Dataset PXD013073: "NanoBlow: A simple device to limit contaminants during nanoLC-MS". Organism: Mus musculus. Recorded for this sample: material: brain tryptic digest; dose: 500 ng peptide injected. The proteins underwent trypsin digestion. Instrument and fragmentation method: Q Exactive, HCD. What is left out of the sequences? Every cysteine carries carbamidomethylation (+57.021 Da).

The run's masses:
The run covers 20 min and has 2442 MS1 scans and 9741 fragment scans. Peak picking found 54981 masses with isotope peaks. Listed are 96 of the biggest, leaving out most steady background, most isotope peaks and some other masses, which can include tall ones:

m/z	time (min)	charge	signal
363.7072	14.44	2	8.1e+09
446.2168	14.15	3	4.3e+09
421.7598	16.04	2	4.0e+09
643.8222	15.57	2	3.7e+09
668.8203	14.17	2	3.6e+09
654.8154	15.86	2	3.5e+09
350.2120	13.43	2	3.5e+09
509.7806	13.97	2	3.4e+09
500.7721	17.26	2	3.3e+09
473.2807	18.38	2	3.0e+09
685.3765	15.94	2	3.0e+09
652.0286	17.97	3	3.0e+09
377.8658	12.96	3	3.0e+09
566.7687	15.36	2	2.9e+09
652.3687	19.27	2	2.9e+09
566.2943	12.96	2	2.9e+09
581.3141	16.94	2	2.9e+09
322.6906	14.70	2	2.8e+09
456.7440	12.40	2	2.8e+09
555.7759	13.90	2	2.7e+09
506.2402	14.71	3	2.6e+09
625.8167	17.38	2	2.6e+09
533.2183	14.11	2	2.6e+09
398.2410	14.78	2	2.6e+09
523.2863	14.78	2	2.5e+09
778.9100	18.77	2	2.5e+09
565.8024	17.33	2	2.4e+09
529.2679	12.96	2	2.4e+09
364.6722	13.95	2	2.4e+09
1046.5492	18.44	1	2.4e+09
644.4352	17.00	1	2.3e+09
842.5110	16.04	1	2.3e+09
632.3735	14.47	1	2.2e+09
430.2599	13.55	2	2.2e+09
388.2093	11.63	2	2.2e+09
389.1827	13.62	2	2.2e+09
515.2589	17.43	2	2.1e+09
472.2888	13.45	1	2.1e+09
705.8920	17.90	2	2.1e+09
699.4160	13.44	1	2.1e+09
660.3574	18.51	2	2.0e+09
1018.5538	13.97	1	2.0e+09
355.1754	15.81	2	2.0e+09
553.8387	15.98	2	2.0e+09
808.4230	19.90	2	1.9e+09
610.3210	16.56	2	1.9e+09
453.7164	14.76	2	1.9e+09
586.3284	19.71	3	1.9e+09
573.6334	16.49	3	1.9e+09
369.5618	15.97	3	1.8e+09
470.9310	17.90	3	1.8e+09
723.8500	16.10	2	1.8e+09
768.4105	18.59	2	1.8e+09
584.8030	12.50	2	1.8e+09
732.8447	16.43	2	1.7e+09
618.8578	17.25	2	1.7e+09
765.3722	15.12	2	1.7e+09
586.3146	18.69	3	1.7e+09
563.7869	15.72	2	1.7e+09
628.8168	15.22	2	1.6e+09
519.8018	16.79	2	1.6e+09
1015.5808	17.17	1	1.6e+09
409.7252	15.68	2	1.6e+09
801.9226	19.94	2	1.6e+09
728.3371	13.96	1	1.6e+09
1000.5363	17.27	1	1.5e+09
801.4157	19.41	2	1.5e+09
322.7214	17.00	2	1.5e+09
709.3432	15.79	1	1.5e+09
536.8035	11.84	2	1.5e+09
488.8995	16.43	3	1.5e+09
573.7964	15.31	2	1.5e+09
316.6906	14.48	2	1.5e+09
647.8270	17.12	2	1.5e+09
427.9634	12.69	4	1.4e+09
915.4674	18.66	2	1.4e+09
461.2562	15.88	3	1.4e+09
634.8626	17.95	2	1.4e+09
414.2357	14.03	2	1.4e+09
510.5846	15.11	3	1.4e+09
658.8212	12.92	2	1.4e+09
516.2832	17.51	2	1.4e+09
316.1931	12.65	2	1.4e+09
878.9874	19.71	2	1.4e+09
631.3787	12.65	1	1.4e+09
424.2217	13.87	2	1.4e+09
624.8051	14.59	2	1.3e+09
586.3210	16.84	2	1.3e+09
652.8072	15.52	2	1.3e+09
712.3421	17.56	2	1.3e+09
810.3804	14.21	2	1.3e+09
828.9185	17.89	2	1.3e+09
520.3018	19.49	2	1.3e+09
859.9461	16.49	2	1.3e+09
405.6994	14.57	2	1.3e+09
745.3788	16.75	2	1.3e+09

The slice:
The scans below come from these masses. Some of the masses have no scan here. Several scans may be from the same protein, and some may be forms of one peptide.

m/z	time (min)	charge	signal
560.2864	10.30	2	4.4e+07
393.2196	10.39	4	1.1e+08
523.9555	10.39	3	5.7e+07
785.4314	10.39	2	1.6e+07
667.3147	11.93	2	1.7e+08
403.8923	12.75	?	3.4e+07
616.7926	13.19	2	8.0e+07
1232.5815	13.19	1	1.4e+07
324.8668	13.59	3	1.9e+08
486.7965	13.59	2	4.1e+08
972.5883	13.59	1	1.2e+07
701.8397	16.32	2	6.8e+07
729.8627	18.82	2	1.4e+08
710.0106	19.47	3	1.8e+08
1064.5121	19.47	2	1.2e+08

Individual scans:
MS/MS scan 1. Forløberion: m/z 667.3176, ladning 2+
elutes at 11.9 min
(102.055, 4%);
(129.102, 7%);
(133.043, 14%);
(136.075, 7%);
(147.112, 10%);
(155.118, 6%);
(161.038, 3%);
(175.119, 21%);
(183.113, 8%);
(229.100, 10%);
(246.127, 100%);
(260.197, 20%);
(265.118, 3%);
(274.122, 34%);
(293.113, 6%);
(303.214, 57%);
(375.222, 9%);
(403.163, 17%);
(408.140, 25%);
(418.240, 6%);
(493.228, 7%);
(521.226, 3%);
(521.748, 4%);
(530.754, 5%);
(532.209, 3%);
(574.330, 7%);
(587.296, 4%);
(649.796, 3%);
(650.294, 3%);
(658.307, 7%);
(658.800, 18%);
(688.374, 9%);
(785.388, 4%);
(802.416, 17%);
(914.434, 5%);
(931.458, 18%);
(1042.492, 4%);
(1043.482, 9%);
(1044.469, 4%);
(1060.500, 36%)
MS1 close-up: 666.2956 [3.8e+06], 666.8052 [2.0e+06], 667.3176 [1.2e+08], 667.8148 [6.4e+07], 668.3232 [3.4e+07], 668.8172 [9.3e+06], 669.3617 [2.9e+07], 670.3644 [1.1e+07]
Peak labels: {"175.119": "y1 +R", "303.214": "y2 +K", "418.240": "y3 +D", "574.330": "y5 +GV", "688.374": "y6 +N", "802.416": "y7 +N", "931.458": "y8 +E", "1060.500": "y9 +E", "530.754": "y9^2", "587.296": "y10^2 +L", "274.122": "b2 +CL", "403.163": "b3 +E", "532.209": "b4 +E", "785.388": "y7-17", "914.434": "y8-17", "1042.492": "y9-18", "1043.482": "y9-17", "521.748": "y9-18^2", "133.043": "a1", "246.127": "a2", "658.307": "parent-18^2", "658.800": "parent-17^2", "102.055": "immonium E"}
Rank 1: CLEENNGVDKR (prob. 0.80); CIEENNGVDKR (prob. 0.05)
I/L variants: identical fragment masses.
Protein: Excitatory amino acid transporter 1 (Slc1a3, P56564) (or a close relative)

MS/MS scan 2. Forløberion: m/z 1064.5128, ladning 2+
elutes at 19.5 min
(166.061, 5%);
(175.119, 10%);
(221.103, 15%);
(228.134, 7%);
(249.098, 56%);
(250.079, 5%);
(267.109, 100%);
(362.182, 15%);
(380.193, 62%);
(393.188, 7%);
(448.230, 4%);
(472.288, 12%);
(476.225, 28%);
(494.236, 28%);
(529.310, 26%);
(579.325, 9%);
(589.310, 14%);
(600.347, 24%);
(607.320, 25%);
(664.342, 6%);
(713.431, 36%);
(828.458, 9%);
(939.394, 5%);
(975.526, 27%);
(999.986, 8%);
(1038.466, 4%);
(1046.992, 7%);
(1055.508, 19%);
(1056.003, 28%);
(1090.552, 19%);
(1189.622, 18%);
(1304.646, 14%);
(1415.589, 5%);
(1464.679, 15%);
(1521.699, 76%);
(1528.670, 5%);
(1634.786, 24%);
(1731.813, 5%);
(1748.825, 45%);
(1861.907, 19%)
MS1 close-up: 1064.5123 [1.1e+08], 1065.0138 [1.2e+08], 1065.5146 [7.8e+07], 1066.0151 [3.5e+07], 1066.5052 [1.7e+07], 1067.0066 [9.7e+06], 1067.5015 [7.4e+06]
Peak labels: {"175.119": "y1 +R", "472.288": "y4 +PSI", "529.310": "y5 +G", "600.347": "y6 +A", "713.431": "y7 +I", "828.458": "y8 +D", "975.526": "y9 +F", "1090.552": "y10 +D", "1189.622": "y11 +V", "1304.646": "y12 +D", "1464.679": "y13 +C", "1521.699": "y14 +G", "1634.786": "y15 +L", "1748.825": "y16 +N", "1861.907": "y17 +I", "999.986": "y18^2 +H", "267.109": "b2 +EH", "380.193": "b3 +I", "494.236": "b4 +N", "607.320": "b5 +L", "664.342": "b6 +G", "939.394": "b8 +CD", "1038.466": "b9 +V", "1415.589": "b12 +DFD", "1528.670": "b13 +I", "1731.813": "y16-17", "249.098": "b2-18", "362.182": "b3-18", "476.225": "b4-18", "589.310": "b5-18", "579.325": "a5", "1055.508": "parent-18^2", "1056.003": "parent-17^2", "228.134": "internal IN"}
Rank 1: EHINLGCDVDFDIAGPSIR (prob. 0.99)
Protein: Non-selective voltage-gated ion channel VDAC1 (Vdac1, Q60932)

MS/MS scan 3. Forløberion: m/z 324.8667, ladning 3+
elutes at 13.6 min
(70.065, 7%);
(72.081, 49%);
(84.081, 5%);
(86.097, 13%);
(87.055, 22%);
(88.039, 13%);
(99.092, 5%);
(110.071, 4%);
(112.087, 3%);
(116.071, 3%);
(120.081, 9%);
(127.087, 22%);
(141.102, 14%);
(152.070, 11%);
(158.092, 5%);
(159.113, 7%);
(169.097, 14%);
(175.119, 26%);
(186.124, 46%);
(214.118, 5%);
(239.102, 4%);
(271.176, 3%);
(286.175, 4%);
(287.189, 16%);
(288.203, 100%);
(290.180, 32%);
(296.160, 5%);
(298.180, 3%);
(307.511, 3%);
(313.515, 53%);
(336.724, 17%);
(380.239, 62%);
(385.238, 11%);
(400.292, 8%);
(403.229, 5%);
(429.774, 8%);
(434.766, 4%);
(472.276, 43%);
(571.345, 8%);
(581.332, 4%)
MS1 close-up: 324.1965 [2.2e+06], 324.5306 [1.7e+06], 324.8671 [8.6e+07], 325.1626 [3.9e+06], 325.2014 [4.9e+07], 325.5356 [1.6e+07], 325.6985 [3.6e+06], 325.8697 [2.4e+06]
Peak labels: {"175.119": "y1 +R", "288.203": "y2 +I", "403.229": "y3 +D", "287.189": "y4^2 +K(me3)", "336.724": "y5^2 +V", "380.239": "y6^2 +S", "429.774": "y7^2 +V", "214.118": "b2 +NV", "158.092": "y1-17", "271.176": "y2-17", "87.055": "a1", "186.124": "a2", "286.175": "internal K(me3)D", "472.276": "internal SVK(me3)D", "72.081": "immonium V", "86.097": "immonium L/I", "88.039": "immonium D", "112.087": "immonium R-17"}
Rank 1: NVSVK(me3)DIR (prob. 0.90)
Protein: Elongation factor 1-alpha 2 (Eef1a2, P62631)

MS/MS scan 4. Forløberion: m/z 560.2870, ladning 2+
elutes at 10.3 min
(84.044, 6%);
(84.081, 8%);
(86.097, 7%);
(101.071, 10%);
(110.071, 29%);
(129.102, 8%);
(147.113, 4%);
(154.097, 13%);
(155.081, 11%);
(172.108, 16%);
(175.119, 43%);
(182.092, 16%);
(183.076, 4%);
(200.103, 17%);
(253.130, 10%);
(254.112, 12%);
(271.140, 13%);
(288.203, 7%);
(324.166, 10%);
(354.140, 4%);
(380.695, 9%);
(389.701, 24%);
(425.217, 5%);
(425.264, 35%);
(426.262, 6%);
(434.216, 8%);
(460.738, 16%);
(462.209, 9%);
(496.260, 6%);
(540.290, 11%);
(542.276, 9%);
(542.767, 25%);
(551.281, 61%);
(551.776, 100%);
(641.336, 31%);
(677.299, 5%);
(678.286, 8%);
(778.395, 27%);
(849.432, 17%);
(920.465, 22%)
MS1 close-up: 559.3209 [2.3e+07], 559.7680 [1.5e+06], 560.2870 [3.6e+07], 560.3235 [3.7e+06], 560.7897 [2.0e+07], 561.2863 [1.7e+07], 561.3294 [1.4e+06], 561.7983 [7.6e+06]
Peak labels: {"175.119": "y1 +R", "288.203": "y2 +L", "425.264": "y3 +H", "540.290": "y4 +D", "641.336": "y5 +T", "778.395": "y6 +H", "389.701": "y6^2", "849.432": "y7 +A", "425.217": "y7^2", "920.465": "y8 +A", "460.738": "y8^2", "496.260": "y9^2 +A", "200.103": "b2 +QA", "271.140": "b3 +A", "380.695": "y6-18^2", "182.092": "b2-18", "183.076": "b2-17", "253.130": "b3-18", "254.112": "b3-17", "324.166": "b4-18", "462.209": "b5-17", "677.299": "b7-18", "678.286": "b7-17", "101.071": "a1", "172.108": "a2", "551.281": "parent-18^2", "551.776": "parent-17^2", "354.140": "internal HTD", "84.044": "immonium Q-17", "86.097": "immonium L/I", "110.071": "immonium H"}
Rank 1: QAAAHTDHLR (prob. 0.99)
Protein: MICOS complex subunit Mic60 (Immt, Q8CAQ8)

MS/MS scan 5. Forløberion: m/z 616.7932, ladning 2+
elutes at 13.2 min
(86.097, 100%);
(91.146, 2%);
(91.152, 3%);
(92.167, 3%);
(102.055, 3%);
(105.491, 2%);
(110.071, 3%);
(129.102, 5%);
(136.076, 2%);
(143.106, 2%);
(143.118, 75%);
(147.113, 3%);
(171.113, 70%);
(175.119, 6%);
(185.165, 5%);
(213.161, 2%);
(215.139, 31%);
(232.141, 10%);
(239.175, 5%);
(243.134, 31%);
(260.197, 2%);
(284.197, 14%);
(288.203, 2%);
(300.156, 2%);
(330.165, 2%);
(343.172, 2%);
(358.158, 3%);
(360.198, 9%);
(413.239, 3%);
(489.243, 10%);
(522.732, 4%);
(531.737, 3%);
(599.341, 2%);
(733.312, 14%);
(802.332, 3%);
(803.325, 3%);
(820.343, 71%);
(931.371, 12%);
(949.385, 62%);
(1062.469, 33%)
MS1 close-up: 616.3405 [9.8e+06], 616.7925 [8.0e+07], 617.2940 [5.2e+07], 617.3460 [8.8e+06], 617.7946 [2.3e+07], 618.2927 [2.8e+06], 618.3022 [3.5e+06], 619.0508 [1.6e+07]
Peak labels: {"175.119": "y1 +R", "232.141": "y2 +G", "360.198": "y3 +Q", "489.243": "y4 +E", "733.312": "y6 +DE", "820.343": "y7 +S", "949.385": "y8 +E", "1062.469": "y9 +I", "531.737": "y9^2", "171.113": "b2 +AV", "284.197": "b3 +I", "413.239": "b4 +E", "343.172": "y3-17", "802.332": "y7-18", "931.371": "y8-18", "522.732": "y9-18^2", "143.118": "a2", "185.165": "internal VI-28", "213.161": "internal VI", "215.139": "internal IE-28", "243.134": "internal IE", "330.165": "internal IES", "86.097": "immonium L/I", "102.055": "immonium E"}
Rank 1: AVIESDEEQGR (prob. 0.99)
Protein: Secernin-1 (Scrn1, Q9CZC8)

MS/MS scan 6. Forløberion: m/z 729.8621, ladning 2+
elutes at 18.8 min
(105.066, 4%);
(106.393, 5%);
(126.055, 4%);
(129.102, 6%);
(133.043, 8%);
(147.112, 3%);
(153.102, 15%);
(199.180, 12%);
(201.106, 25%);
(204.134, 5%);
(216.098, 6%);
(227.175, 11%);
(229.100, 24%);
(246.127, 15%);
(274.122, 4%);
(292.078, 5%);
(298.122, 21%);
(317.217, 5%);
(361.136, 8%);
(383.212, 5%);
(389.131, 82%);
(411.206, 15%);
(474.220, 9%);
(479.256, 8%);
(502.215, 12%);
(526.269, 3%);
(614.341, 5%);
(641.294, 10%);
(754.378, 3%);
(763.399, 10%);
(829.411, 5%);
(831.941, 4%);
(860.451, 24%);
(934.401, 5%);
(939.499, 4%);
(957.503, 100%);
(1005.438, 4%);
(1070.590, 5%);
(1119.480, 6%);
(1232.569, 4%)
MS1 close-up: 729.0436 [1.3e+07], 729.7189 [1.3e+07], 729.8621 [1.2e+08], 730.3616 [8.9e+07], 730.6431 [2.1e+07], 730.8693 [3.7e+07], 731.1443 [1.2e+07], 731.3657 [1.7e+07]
Peak labels: {"147.112": "y1 +K", "204.134": "y2 +G", "317.217": "y3 +L", "763.399": "y7", "860.451": "y8 +P", "957.503": "y9 +P", "479.256": "y9^2", "1070.590": "y10 +I", "229.100": "b2 +PM", "389.131": "b3 +C", "502.215": "b4 +I", "129.102": "y1-18", "939.499": "y9-18", "201.106": "a2", "361.136": "a3", "474.220": "a4", "246.127": "internal CI-28", "274.122": "internal CI", "292.078": "internal MC", "526.269": "internal PPPYA", "641.294": "internal PPPYAD", "133.043": "immonium C(cam)"}
Rank 1: PMCIPPPYADLGK (prob. 0.99)
Protein: Non-selective voltage-gated ion channel VDAC2 (Vdac2, Q60930)

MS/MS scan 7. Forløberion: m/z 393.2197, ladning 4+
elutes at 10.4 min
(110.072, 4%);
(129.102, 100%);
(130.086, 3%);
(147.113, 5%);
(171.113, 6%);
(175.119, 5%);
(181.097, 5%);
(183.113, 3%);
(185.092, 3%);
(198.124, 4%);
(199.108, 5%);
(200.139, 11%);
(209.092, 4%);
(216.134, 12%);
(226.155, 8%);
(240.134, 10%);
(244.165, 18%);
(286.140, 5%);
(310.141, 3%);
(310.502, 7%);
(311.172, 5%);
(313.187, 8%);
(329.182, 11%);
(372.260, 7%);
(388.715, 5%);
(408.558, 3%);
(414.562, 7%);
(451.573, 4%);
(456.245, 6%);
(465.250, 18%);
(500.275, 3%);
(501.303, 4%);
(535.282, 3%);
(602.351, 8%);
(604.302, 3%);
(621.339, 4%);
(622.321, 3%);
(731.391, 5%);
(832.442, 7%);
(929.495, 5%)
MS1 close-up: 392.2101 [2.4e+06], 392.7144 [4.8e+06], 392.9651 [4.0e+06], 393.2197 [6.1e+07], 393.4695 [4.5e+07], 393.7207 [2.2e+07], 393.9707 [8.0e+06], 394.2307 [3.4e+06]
Peak labels: {"147.113": "y1 +K", "244.165": "y2 +P", "372.260": "y3 +K", "501.303": "y4 +E", "602.351": "y5 +T", "731.391": "y6 +E", "832.442": "y7 +T", "929.495": "y8 +P", "465.250": "y8^2", "310.502": "y8^3", "621.339": "y11^2 +PSK", "414.562": "y11^3", "500.275": "y13^3 +KE", "200.139": "b2 +AK", "329.182": "b3 +E", "535.282": "b10^2", "129.102": "y1-18", "130.086": "y1-17", "226.155": "y2-18", "456.245": "y8-18^2", "183.113": "b2-17", "311.172": "b3-18", "388.715": "parent-18^4", "171.113": "internal PT-28", "181.097": "internal PT-18", "185.092": "internal PS", "198.124": "internal SK-18", "199.108": "internal PT", "216.134": "internal SK", "313.187": "internal PSK"}
Rank 1: AKEPSKPTETEKPK (prob. 0.99)
Protein: Neurofilament heavy polypeptide (Nefh, P19246)

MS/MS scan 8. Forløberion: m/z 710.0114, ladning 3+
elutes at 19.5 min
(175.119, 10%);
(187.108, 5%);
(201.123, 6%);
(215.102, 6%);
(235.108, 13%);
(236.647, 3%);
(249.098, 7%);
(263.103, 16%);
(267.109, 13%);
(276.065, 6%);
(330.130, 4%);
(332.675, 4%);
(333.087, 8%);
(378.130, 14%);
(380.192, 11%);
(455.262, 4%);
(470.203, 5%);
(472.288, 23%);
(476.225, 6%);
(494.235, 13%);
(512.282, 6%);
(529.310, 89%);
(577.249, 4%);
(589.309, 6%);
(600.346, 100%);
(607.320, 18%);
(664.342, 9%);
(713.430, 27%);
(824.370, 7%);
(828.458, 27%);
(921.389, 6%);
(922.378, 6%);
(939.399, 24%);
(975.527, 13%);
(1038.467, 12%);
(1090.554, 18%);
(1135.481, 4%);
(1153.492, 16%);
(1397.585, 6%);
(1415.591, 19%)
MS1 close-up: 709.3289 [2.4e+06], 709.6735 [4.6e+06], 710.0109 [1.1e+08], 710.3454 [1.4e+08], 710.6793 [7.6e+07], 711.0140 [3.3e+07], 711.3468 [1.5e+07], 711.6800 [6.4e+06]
Same neutral mass as scan 2, at another charge and at about the same time. Recurring here: scan 2's y1, y4, y5, y6, y7, y8, y9 and y10.
Peak labels: {"175.119": "y1 +R", "472.288": "y4 +PSI", "236.647": "y4^2", "529.310": "y5 +G", "600.346": "y6 +A", "713.430": "y7 +I", "828.458": "y8 +D", "975.527": "y9 +F", "1090.554": "y10 +D", "267.109": "b2 +EH", "380.192": "b3 +I", "494.235": "b4 +N", "607.320": "b5 +L", "664.342": "b6 +G", "332.675": "b6^2", "824.370": "b7 +C", "939.399": "b8 +D", "470.203": "b8^2", "1038.467": "b9 +V", "1153.492": "b10 +D", "577.249": "b10^2", "1415.591": "b12 +FD", "455.262": "y4-17", "512.282": "y5-17", "249.098": "b2-18", "476.225": "b4-18", "589.309": "b5-18", "921.389": "b8-18", "922.378": "b8-17", "1135.481": "b10-18", "1397.585": "b12-18", "187.108": "internal DV-28", "201.123": "internal SI", "215.102": "internal DV", "235.108": "internal DF-28", "263.103": "internal DF", "276.065": "internal CD", "330.130": "internal DVD", "333.087": "internal GCD", "378.130": "internal DFD"}
Rank 1: EHINLGCDVDFDIAGPSIR (prob. 0.99)
Protein: Non-selective voltage-gated ion channel VDAC1 (Vdac1, Q60932)

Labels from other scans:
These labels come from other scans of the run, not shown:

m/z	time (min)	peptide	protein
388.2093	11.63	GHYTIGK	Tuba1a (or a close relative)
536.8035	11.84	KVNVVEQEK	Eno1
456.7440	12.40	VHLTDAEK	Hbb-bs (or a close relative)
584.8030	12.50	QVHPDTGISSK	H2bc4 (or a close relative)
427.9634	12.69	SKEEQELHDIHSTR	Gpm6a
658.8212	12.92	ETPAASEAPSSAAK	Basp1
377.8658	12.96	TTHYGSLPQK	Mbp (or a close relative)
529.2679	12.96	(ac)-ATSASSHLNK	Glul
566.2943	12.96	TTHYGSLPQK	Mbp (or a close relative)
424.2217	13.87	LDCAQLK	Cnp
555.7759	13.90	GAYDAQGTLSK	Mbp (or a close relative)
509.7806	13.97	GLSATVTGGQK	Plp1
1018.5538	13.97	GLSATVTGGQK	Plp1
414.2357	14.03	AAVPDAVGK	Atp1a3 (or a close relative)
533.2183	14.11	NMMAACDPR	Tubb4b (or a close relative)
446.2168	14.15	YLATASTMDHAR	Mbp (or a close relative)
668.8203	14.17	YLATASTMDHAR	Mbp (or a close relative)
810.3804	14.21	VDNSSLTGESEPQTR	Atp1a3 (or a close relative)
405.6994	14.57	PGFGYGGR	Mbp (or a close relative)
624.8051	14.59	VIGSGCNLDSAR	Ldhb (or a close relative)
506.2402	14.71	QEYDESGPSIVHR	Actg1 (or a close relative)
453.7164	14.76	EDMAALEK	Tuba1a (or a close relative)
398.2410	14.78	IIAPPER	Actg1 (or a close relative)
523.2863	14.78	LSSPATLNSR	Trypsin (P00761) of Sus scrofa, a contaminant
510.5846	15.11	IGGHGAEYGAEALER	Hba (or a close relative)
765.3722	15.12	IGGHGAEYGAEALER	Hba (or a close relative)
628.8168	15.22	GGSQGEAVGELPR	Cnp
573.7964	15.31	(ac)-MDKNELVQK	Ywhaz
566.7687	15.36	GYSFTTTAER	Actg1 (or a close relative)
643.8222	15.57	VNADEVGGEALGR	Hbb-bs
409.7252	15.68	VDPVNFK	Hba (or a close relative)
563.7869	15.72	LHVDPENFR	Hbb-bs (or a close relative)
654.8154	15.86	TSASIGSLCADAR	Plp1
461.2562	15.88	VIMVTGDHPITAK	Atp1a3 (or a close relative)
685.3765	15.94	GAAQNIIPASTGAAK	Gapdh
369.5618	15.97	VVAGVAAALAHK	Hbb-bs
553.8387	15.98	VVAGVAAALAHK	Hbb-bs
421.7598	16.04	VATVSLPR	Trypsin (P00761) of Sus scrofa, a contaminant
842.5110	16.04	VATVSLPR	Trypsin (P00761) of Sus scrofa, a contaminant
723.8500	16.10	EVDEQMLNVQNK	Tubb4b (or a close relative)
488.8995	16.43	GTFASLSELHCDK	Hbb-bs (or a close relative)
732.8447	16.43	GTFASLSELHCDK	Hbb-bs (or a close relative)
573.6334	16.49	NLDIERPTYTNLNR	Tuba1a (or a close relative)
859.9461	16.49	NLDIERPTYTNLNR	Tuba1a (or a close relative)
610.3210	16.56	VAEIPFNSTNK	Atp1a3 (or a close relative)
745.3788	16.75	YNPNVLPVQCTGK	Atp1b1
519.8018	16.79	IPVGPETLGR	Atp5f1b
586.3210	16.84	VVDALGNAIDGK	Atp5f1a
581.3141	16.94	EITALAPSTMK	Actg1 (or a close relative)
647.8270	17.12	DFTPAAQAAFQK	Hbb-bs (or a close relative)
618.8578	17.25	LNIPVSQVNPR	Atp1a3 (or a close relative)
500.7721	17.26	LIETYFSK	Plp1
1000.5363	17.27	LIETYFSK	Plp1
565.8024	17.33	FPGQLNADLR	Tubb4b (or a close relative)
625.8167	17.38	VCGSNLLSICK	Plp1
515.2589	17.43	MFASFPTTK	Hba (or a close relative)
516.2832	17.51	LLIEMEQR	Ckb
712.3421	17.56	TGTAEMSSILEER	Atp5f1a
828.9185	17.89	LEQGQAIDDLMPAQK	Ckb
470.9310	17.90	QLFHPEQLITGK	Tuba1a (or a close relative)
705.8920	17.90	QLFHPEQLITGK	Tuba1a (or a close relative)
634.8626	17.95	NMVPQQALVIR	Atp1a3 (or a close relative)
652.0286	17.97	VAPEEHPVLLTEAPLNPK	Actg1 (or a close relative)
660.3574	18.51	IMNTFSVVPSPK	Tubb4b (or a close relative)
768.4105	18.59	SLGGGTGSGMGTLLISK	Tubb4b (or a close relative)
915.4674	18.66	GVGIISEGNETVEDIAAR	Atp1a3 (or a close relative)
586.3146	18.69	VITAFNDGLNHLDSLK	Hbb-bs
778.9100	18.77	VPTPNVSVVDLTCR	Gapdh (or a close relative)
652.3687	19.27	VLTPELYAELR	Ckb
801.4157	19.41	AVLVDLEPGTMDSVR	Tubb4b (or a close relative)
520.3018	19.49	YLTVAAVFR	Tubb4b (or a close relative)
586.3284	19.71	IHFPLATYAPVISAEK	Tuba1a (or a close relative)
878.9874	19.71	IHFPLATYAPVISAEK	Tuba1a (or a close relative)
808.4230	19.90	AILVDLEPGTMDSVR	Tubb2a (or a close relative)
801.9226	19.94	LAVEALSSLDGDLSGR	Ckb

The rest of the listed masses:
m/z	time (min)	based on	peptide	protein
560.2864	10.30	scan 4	QAAAHTDHLR	Immt
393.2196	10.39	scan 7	AKEPSKPTETEKPK	Nefh
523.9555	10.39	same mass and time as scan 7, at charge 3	AKEPSKPTETEKPK	Nefh
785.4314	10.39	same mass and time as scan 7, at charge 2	AKEPSKPTETEKPK	Nefh
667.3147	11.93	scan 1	CLEENNGVDKR (I or L uncertain)	Slc1a3 (or a close relative)
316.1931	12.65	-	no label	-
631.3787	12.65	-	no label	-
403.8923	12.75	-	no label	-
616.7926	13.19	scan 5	AVIESDEEQGR	Scrn1
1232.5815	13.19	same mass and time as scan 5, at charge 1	AVIESDEEQGR	Scrn1
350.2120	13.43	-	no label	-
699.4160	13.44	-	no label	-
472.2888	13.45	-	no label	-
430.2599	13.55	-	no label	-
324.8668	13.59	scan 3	NVSVK(me3)DIR	Eef1a2
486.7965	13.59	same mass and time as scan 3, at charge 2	NVSVK(me3)DIR	Eef1a2
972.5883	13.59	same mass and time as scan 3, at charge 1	NVSVK(me3)DIR	Eef1a2
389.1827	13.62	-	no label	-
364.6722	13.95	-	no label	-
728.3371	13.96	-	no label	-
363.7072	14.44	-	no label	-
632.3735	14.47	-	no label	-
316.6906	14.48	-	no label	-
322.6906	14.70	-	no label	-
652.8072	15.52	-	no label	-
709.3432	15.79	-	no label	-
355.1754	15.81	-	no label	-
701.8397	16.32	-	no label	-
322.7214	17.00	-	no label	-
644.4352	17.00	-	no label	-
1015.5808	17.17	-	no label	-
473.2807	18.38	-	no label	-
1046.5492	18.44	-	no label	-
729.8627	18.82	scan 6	PMCIPPPYADLGK	Vdac2
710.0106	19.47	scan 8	EHINLGCDVDFDIAGPSIR	Vdac1
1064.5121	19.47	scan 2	EHINLGCDVDFDIAGPSIR	Vdac1